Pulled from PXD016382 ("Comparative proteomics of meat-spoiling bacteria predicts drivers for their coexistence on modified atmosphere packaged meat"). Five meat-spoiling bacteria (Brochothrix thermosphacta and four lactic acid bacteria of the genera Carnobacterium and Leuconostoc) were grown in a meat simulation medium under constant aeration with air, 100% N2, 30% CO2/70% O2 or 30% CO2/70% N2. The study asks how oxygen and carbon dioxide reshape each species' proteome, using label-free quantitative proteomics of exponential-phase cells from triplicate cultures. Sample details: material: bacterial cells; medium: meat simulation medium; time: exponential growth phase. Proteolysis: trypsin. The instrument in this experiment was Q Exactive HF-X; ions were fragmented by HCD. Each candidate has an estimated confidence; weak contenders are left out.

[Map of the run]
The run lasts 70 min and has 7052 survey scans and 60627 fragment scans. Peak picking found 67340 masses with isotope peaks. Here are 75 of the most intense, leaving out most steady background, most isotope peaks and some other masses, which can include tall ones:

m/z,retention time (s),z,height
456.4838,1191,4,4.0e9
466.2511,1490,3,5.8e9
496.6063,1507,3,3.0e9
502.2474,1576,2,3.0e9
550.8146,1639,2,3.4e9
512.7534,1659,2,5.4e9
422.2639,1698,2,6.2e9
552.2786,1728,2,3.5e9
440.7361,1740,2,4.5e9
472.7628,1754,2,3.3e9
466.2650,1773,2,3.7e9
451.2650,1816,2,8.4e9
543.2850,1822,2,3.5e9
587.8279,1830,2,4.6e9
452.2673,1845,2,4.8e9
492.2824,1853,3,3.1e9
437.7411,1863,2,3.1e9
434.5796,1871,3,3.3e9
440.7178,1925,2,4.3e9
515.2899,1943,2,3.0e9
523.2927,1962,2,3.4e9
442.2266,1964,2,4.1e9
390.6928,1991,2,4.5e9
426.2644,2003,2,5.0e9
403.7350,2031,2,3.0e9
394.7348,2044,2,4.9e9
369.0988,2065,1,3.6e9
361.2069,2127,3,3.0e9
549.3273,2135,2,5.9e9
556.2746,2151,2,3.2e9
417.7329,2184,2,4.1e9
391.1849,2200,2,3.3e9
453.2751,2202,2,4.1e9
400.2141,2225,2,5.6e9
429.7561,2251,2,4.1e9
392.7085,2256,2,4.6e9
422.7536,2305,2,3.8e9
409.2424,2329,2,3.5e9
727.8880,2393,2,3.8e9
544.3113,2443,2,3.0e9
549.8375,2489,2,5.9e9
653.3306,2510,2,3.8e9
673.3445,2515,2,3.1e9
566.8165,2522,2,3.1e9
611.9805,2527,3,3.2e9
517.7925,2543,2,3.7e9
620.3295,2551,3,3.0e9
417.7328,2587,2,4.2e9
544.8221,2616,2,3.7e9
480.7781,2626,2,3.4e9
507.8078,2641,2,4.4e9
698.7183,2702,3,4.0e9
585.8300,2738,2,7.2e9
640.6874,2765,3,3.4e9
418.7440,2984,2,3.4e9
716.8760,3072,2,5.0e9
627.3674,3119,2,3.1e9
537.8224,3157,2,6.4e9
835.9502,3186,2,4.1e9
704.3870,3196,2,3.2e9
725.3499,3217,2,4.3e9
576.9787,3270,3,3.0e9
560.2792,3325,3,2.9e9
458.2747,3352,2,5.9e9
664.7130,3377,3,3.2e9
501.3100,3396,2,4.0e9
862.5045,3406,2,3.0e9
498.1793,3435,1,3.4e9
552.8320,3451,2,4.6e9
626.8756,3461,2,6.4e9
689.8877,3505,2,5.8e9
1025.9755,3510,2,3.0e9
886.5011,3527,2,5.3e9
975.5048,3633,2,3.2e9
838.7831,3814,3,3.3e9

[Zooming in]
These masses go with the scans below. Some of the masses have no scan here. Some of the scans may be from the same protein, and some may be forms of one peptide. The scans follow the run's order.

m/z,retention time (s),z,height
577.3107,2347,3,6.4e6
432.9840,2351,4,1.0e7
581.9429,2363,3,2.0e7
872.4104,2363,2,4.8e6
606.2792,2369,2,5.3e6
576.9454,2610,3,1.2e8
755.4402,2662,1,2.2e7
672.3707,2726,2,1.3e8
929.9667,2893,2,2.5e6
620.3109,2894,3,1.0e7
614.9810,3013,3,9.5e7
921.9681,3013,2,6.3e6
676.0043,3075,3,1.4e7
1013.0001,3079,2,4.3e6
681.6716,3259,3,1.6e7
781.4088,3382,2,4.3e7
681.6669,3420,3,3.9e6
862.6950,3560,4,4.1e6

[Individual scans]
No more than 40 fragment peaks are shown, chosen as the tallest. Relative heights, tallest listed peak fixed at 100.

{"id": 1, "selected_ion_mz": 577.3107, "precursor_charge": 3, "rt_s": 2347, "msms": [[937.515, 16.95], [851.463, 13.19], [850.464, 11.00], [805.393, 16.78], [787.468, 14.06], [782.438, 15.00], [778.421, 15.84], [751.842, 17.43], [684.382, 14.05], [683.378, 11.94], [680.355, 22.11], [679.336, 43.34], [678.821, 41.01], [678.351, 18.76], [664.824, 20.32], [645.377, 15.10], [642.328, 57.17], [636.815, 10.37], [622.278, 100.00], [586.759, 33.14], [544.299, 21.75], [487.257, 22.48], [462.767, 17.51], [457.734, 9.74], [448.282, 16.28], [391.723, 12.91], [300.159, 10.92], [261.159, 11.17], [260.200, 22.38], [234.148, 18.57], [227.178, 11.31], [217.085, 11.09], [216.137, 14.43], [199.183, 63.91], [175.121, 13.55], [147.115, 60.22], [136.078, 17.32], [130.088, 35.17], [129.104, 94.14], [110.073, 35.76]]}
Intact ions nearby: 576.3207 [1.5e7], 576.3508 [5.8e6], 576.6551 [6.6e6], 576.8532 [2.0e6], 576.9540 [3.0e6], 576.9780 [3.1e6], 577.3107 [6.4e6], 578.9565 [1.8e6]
Peak labels: y1 = 147.115; y2 = 260.200; y7 = 787.468; y8(2+) = 462.767; y9(2+) = 544.299; b5 = 642.328; b6 = 805.393; b9(2+) = 586.759; b10(2+) = 622.278; b11(2+) = 678.821; y1-18 = 129.104; y1-17 = 130.088; internal-II-28 = 199.183; internal-II = 227.178; internal-DAI = 300.159; H immonium = 110.073; Y immonium = 136.078
Peptide candidates:
1. LRQEDYHDDAIILK with an M+1 precursor, secure, 99%

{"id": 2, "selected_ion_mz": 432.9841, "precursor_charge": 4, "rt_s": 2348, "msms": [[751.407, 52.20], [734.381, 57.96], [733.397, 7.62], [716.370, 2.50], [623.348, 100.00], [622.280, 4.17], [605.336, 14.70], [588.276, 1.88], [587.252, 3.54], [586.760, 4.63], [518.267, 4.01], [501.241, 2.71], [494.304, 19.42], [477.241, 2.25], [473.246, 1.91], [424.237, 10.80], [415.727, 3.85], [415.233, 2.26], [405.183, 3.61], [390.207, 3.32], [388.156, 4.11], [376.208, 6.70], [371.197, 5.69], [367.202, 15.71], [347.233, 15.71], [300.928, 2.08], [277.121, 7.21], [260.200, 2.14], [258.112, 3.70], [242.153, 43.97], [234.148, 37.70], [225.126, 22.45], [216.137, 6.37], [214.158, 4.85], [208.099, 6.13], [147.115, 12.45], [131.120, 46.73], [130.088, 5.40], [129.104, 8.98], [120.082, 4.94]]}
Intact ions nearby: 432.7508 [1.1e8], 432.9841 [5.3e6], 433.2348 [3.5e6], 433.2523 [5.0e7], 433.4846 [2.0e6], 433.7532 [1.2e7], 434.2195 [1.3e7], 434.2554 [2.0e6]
Peak labels: y1 = 147.115; y2 = 260.200; b9(2+) = 586.760; b10(2+) = 622.280; y1-18 = 129.104; y1-17 = 130.088
Peptide candidates:
1. LRQEDYHDDAIILK, probable, 90%

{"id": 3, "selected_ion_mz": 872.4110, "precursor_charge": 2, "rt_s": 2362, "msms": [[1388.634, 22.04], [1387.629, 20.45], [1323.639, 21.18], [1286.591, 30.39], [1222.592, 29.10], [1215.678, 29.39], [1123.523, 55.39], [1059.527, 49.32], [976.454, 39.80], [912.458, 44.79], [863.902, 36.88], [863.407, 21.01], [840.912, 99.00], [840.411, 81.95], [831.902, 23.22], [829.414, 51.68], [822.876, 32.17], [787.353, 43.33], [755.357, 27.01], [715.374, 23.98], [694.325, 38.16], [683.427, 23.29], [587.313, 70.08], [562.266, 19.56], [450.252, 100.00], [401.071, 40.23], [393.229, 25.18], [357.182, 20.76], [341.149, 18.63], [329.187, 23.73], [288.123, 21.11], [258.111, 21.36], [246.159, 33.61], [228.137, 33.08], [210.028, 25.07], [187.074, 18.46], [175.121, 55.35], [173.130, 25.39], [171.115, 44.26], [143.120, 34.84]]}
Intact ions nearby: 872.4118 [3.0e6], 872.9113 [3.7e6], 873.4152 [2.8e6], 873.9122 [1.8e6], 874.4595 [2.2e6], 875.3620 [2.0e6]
Peak labels: y1 = 175.121; y2 = 246.159; y3 = 393.229; y4 = 450.252; y5 = 587.313; y6 = 715.374; y7 = 829.414; y8 = 976.454; y9 = 1123.523; y9(2+) = 562.266; y10 = 1286.591; y11 = 1387.629; y11(2+) = 694.325; y13(2+) = 787.353; y14(2+) = 822.876; b2 = 171.115; b3 = 228.137; b4 = 357.182; y8-64 = 912.458; y9-64 = 1059.527; y10-64 = 1222.592; y11-64 = 1323.639; y13-64(2+) = 755.357; a2 = 143.120; a4 = 329.187; precursor-64(2+) = 840.411; precursor-18(2+) = 863.407; precursor-17(2+) = 863.902; internal-GE = 187.074; internal-AGE = 258.111; internal-GET = 288.123; precursor-64(2+) M+1 = 840.912; y11 M+1 = 1388.634
Peptide candidates:
1. VAGETYFM[Oxidation]NQHGFAR, secure, 99%

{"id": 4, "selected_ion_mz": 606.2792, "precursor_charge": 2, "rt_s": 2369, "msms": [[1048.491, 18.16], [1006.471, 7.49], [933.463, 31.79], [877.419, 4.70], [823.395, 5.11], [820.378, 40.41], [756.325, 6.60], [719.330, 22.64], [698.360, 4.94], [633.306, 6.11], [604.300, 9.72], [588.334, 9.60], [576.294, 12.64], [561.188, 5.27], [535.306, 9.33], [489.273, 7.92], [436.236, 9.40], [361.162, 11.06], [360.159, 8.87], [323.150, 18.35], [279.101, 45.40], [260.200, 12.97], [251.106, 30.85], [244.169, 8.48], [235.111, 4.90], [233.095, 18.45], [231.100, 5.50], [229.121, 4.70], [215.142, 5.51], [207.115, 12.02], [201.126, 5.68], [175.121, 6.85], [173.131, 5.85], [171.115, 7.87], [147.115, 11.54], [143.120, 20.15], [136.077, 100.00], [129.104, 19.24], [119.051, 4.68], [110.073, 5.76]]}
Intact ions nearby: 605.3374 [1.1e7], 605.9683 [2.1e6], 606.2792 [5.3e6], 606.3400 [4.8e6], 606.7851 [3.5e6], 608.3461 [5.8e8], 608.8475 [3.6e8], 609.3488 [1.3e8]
Peak labels: y1 = 147.115; y2 = 260.200; y4 = 489.273; y5 = 604.300; y6 = 719.330; y7 = 820.378; y8 = 933.463; y9 = 1048.491; b2 = 279.101; y1-18 = 129.104; a2 = 251.106; internal-DL-28 = 201.126; internal-LT = 215.142; internal-DL = 229.121; Y immonium = 136.077
Peptide candidates:
1. YDLTDDNDLK, probable, 90%

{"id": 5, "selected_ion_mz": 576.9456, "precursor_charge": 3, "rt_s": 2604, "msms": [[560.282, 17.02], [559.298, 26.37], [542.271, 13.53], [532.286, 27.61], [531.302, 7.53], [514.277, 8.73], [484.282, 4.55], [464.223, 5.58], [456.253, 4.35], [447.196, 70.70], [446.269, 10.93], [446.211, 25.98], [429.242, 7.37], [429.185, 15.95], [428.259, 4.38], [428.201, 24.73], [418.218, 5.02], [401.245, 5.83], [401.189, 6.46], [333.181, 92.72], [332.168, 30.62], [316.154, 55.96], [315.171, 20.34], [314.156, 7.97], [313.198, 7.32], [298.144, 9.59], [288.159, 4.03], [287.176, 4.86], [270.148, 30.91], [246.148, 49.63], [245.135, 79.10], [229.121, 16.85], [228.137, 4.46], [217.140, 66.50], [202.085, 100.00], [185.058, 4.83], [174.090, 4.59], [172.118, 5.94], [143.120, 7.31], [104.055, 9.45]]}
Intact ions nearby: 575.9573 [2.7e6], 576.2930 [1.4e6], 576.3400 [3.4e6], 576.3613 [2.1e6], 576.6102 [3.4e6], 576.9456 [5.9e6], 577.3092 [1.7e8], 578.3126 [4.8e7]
Peak labels: none
Peptide candidates: no reliable match

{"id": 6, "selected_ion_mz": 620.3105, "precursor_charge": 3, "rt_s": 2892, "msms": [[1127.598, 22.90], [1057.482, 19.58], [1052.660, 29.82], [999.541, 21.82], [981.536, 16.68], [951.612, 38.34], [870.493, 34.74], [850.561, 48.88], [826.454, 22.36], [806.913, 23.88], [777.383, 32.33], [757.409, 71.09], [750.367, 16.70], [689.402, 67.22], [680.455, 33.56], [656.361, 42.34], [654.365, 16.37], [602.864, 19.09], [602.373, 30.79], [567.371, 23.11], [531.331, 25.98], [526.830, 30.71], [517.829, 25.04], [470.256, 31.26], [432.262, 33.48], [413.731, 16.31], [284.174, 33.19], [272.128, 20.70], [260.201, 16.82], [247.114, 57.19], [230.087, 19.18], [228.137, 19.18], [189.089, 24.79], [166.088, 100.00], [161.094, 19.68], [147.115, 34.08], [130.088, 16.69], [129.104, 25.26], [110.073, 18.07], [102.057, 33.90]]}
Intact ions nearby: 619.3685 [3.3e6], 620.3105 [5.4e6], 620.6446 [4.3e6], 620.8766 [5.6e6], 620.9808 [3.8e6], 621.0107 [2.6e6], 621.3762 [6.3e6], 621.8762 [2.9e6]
Peak labels: y1 = 147.115; y2 = 284.174; y3 = 470.256; y5 = 656.361; y6 = 757.409; y7 = 870.493; y8 = 999.541; y10 = 1127.598; y13(2+) = 750.367; y14(2+) = 806.913; b2 = 247.114; y1-18 = 129.104; y1-17 = 130.088; y8-18 = 981.536; E immonium = 102.057; H immonium = 110.073
Peptide candidates:
1. VM[Oxidation]INEEGAELTSVWHK, secure, 99%
Probably mixed in: TSTTGLLAHVLK/2 at m/z 620.87, with b2 = 189.089; y2 = 260.201; y5 = 567.371; y6 = 680.455; y8 = 850.561; y9 = 951.612; y10 = 1052.660

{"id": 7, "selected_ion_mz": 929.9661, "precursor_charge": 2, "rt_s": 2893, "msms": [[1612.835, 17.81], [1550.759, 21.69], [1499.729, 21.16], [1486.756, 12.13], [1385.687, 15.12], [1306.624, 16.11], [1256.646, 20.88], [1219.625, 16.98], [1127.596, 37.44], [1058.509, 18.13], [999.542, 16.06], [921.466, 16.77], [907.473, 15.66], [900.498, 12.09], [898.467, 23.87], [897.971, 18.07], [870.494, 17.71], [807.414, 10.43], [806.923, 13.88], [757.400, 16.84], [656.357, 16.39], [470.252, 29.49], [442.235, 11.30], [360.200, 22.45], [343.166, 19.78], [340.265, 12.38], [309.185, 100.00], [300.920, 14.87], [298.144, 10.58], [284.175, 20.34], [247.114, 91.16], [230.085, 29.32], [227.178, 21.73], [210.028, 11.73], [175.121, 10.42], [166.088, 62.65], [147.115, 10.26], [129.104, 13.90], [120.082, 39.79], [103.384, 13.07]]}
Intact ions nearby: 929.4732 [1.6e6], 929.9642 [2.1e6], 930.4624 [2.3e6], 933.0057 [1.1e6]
Same neutral mass as scan 6, at another charge and at about the same time. Shared peaks include scan 6's b2, y1, y2, y3, y5, y7, y8 and y10.
Peak labels: y1 = 147.115; y2 = 284.175; y3 = 470.252; y5 = 656.357; y7 = 870.494; y8 = 999.542; y10 = 1127.596; y11 = 1256.646; y12 = 1385.687; y13 = 1499.729; b2 = 247.114; b3 = 360.200; y1-18 = 129.104; precursor-64(2+) = 897.971; precursor-64(2+) M+1 = 898.467
Peptide candidates:
1. VM[Oxidation]INEEGAELTSVWHK, secure, 99%

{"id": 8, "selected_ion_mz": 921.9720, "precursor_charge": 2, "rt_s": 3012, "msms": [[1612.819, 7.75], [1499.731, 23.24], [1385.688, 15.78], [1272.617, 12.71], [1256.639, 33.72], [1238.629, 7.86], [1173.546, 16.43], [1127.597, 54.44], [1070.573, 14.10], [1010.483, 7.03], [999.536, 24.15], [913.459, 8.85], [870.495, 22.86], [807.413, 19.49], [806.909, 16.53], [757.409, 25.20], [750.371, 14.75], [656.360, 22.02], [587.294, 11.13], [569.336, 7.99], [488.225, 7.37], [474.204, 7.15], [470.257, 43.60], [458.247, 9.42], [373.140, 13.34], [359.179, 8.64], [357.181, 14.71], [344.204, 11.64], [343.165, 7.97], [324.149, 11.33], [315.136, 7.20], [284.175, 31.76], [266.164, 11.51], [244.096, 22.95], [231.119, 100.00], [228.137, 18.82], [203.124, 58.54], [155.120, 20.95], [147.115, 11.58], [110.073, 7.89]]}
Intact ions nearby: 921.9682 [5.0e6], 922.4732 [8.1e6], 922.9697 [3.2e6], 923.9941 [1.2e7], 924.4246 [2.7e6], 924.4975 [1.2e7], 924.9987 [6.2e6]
Against scan 6, the neutral mass is about 15.98 Da lighter. The peaks in common include scan 6's y3, y5, y6, y7, y8, y10, y13(2+) and y14(2+).
Peak labels: y1 = 147.115; y2 = 284.175; y3 = 470.257; y5 = 656.360; y6 = 757.409; y7 = 870.495; y8 = 999.536; y9 = 1070.573; y10 = 1127.597; y11 = 1256.639; y12 = 1385.688; y13 = 1499.731; y13(2+) = 750.371; y14 = 1612.819; y14(2+) = 806.909; b2 = 231.119; b3 = 344.204; b4 = 458.247; b5 = 587.294; y2-18 = 266.164; y11-18 = 1238.629; a2 = 203.124; precursor-17(2+) = 913.459; internal-IN = 228.137; internal-NE = 244.096; internal-WH = 324.149; internal-INE = 357.181; internal-MIN = 359.179; internal-NEE = 373.140; internal-MINE = 488.225; H immonium = 110.073; y14(2+) M+1 = 807.413
Peptide candidates:
1. VMINEEGAELTSVWHK, secure, 99%

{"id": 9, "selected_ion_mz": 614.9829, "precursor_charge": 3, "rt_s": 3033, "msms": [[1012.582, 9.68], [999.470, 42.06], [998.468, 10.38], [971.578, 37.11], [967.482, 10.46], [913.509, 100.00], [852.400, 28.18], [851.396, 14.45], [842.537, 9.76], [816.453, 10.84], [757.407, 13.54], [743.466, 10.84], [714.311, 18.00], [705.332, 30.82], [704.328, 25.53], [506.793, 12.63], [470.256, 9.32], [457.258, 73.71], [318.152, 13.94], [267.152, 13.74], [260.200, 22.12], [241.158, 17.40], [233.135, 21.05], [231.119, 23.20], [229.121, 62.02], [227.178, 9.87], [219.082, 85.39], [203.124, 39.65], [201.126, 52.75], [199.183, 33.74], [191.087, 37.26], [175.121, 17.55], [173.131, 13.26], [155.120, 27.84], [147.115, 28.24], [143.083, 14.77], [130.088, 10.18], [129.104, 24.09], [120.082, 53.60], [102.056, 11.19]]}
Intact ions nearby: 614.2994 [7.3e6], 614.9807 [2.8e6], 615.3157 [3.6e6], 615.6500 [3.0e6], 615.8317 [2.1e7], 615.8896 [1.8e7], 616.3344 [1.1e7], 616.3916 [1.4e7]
Same neutral mass as scan 8, at another charge and at about the same time. Recurring here: that scan's b2, y1, y3 and y6.
Peak labels: y1 = 147.115; y3 = 470.256; y6 = 757.407; b2 = 231.119; y1-18 = 129.104; y1-17 = 130.088; a2 = 203.124; E immonium = 102.056
Peptide candidates:
1. VMINEEGAELTSVWHK, probable, 90%

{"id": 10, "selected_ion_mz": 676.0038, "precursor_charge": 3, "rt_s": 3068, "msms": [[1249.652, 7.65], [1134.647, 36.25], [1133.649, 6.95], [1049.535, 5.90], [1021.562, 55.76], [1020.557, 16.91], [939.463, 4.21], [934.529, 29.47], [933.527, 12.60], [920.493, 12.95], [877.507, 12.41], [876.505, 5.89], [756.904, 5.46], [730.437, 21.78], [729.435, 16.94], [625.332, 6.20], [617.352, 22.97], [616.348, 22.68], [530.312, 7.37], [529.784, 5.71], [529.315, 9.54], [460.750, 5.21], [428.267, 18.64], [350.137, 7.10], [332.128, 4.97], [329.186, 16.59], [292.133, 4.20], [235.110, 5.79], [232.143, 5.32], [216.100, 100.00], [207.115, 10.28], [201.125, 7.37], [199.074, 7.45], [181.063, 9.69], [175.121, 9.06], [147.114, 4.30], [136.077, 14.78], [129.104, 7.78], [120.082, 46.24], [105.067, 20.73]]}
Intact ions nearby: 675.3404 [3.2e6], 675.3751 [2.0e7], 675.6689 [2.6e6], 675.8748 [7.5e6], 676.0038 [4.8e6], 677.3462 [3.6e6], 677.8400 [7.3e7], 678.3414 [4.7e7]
Peak labels: y1 = 175.121; y7 = 920.493; y7(2+) = 460.750; y8 = 1049.535; y10 = 1249.652; y10(2+) = 625.332; b2 = 235.110; b3 = 350.137; b3-18 = 332.128; a2 = 207.115; F immonium = 120.082; Y immonium = 136.077
Peptide candidates:
1. FSDYYVSIEPEKLYDR with an M+2 precursor, probable, 90%

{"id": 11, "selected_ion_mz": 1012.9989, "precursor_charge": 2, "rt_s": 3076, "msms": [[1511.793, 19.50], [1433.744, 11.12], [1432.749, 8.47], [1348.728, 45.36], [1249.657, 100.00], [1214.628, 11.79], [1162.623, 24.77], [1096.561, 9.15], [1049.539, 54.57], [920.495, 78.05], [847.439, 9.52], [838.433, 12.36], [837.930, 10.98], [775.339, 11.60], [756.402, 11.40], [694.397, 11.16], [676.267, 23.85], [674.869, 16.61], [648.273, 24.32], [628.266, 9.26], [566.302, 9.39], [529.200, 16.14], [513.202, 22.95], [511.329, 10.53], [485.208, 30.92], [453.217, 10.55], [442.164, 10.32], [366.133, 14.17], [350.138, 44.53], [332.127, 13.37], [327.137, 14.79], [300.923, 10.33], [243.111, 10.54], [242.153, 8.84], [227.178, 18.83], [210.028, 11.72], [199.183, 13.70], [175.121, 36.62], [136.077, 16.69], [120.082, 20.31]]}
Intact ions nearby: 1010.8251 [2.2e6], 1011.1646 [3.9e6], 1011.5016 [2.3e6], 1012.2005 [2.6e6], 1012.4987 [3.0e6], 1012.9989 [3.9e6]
Peak labels: y1 = 175.121; y3 = 453.217; y4 = 566.302; y5 = 694.397; y7 = 920.495; y8 = 1049.539; y9 = 1162.623; y10 = 1249.657; y11 = 1348.728; y11(2+) = 674.869; y12 = 1511.793; y12(2+) = 756.402; y13(2+) = 837.930; b3 = 350.138; b4 = 513.202; b5 = 676.267; b6 = 775.339; b3-18 = 332.127; a4 = 485.208; a5 = 648.273; internal-YY = 327.137; internal-SDY = 366.133; internal-DYY = 442.164; internal-SDYY = 529.200; F immonium = 120.082; Y immonium = 136.077; y13(2+) M+1 = 838.433
Peptide candidates:
1. FSDYYVSIEPEKLYDR with an M+1 precursor, secure, 99%

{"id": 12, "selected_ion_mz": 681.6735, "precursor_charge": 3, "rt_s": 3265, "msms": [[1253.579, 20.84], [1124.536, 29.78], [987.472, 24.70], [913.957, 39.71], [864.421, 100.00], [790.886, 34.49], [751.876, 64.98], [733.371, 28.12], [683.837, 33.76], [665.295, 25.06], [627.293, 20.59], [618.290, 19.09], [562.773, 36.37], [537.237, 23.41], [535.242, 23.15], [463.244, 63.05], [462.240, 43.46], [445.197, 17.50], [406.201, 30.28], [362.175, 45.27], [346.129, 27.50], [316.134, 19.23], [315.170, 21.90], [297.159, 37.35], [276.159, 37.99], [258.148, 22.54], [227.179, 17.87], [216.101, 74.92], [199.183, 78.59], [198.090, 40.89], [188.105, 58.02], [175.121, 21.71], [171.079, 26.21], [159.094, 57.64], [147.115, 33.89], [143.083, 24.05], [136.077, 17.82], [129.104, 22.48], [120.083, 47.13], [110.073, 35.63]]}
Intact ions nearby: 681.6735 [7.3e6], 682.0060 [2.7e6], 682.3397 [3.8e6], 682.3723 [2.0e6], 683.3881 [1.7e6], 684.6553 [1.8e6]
Peak labels: y1 = 175.121; y8 = 987.472; y9 = 1124.536; y9(2+) = 562.773; y10 = 1253.579; y10(2+) = 627.293; y11(2+) = 683.837; y12(2+) = 733.371; y13(2+) = 790.886; y14(2+) = 864.421; y15(2+) = 913.957; b2 = 216.101; b3 = 315.170; b4 = 462.240; y10-18(2+) = 618.290; b2-18 = 198.090; b3-18 = 297.159; a2 = 188.105; internal-VFD = 362.175; H immonium = 110.073; F immonium = 120.083
Peptide candidates:
1. NTVFDVIEHDDNHALFR with an M+1 precursor, secure, 99%

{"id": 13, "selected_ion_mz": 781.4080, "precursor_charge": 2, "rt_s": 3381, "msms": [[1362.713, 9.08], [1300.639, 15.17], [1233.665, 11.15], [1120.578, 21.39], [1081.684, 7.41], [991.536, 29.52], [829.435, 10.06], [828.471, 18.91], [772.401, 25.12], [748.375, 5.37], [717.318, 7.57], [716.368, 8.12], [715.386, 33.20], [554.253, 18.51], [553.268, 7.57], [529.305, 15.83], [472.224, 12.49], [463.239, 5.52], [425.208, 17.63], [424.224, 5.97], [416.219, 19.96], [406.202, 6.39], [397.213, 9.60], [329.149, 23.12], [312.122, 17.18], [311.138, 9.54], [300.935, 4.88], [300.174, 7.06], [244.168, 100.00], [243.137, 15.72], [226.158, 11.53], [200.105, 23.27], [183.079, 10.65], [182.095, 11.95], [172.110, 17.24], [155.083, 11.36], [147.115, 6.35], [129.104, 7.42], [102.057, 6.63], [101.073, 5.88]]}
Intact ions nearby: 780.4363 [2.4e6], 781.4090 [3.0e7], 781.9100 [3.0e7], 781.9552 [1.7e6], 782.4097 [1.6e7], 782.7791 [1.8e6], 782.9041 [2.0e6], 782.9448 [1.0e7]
Peak labels: y1 = 147.115; y2 = 244.168; y4 = 416.219; y5 = 529.305; y6 = 715.386; y7 = 828.471; y8 = 991.536; y9 = 1120.578; y10 = 1233.665; y11 = 1362.713; b2 = 200.105; b3 = 329.149; y1-18 = 129.104; y2-18 = 226.158; b2-18 = 182.095; b2-17 = 183.079; b3-18 = 311.138; b3-17 = 312.122; b4-18 = 424.224; b4-17 = 425.208; b5-18 = 553.268; b5-17 = 554.253; b6-17 = 717.318; b11-18 = 1300.639; a1 = 101.073; a2 = 172.110; precursor-18(2+) = 772.401; internal-EL = 243.137; internal-IW = 300.174; internal-LEY = 406.202; internal-YIW = 463.239; internal-WIGD = 472.224; E immonium = 102.057
Peptide candidates:
1. QAELEYIWIGDPK, secure, 99%

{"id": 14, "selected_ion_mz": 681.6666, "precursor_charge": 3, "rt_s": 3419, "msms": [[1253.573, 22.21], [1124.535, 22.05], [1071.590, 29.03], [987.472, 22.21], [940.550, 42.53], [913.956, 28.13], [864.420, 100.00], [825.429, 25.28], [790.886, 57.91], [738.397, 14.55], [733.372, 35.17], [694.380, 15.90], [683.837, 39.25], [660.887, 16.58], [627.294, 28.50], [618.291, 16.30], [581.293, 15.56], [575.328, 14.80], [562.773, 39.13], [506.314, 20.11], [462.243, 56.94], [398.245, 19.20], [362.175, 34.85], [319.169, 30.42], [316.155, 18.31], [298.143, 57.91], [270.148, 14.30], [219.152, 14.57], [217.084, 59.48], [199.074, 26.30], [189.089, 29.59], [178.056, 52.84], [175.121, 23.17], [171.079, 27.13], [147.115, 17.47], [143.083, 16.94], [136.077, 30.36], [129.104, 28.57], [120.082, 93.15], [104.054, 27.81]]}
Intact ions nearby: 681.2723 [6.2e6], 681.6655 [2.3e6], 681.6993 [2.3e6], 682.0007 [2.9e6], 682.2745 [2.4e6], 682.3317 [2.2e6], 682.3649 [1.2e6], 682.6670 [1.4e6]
Peak labels: y1 = 175.121; y4 = 506.314; y8 = 987.472; y9 = 1124.535; y9(2+) = 562.773; y10 = 1253.573; y10(2+) = 627.294; y11(2+) = 683.837; y12(2+) = 733.372; y13(2+) = 790.886; y14(2+) = 864.420; y15(2+) = 913.956; b2 = 217.084; b3 = 316.155; y10-18(2+) = 618.291; b2-18 = 199.074; b3-18 = 298.143; a2 = 189.089; internal-VFD = 362.175; F immonium = 120.082
Peptide candidates:
1. N[Deamidated]TVFDVIEHDDNHALFR, secure, 98%

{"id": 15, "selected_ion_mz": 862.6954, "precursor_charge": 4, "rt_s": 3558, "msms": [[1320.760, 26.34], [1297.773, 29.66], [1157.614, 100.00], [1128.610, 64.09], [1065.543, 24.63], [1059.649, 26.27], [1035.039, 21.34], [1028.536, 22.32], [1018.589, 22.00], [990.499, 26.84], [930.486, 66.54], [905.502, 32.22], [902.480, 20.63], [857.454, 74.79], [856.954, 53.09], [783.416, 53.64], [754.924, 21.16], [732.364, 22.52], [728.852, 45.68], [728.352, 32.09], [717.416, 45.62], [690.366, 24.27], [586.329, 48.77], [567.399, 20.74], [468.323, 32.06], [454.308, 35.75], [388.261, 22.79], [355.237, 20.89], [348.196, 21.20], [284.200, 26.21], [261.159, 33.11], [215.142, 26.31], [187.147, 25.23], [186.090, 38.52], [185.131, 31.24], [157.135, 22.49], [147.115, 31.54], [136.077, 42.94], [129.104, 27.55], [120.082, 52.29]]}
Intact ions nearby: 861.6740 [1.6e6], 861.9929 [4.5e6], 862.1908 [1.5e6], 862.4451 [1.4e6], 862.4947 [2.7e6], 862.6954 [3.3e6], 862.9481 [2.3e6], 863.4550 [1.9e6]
Peak labels: y1 = 147.115; y3 = 261.159; y6 = 586.329; y11 = 1128.610; y14(2+) = 690.366; y16(2+) = 783.416; y17(2+) = 856.954; y18(2+) = 930.486; b2 = 185.131; b3 = 348.196; y1-18 = 129.104; b13-18(2+) = 728.352; a2 = 157.135; F immonium = 120.082; Y immonium = 136.077; b13-18(2+) M+1 = 728.852; y17(2+) M+1 = 857.454
Peptide candidates:
1. IAYIVHNTDTEESLFFSVGGHPAFNLPLDGGK with an M+2 precursor, probable, 85%

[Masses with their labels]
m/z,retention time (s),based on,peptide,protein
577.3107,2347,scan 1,LRQEDYHDDAIILK with an M+1 precursor,Aldose 1-epimerase family protein (A0AB35FZJ9)
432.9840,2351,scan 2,LRQEDYHDDAIILK,Aldose 1-epimerase family protein (A0AB35FZJ9)
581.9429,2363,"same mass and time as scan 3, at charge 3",VAGETYFM[Oxidation]NQHGFAR,Aldose 1-epimerase family protein (A0AB35FZJ9)
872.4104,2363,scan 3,VAGETYFM[Oxidation]NQHGFAR,Aldose 1-epimerase family protein (A0AB35FZJ9)
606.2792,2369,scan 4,YDLTDDNDLK,Aldose 1-epimerase family protein (A0AB35FZJ9)
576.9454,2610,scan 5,unassigned,-
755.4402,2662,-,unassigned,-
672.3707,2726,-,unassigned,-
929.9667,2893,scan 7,VM[Oxidation]INEEGAELTSVWHK,Aldose 1-epimerase family protein (A0AB35FZJ9)
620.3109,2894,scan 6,VM[Oxidation]INEEGAELTSVWHK,Aldose 1-epimerase family protein (A0AB35FZJ9)
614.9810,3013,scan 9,VMINEEGAELTSVWHK,Aldose 1-epimerase family protein (A0AB35FZJ9)
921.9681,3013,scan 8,VMINEEGAELTSVWHK,Aldose 1-epimerase family protein (A0AB35FZJ9)
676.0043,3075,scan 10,FSDYYVSIEPEKLYDR with an M+2 precursor,Aldose 1-epimerase family protein (A0AB35FZJ9)
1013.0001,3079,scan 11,FSDYYVSIEPEKLYDR with an M+1 precursor,Aldose 1-epimerase family protein (A0AB35FZJ9)
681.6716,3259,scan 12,NTVFDVIEHDDNHALFR with an M+1 precursor,Aldose 1-epimerase family protein (A0AB35FZJ9)
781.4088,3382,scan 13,QAELEYIWIGDPK,Aldose 1-epimerase family protein (A0AB35FZJ9)
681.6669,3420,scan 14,N[Deamidated]TVFDVIEHDDNHALFR,Aldose 1-epimerase family protein (A0AB35FZJ9)
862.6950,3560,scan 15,IAYIVHNTDTEESLFFSVGGHPAFNLPLDGGK with an M+2 precursor,Aldose 1-epimerase family protein (A0AB35FZJ9)

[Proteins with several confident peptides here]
- Scans 1, 2, 3, 4, 6, 7, 8, 9, 10, 11, 12, 13, 14 and 15: 8 peptides of Aldose 1-epimerase family protein (KII88_06320, A0AB35FZJ9). These scans cover residues 11-39, 62-93, 114-171 and 195-208 of its 292 residues.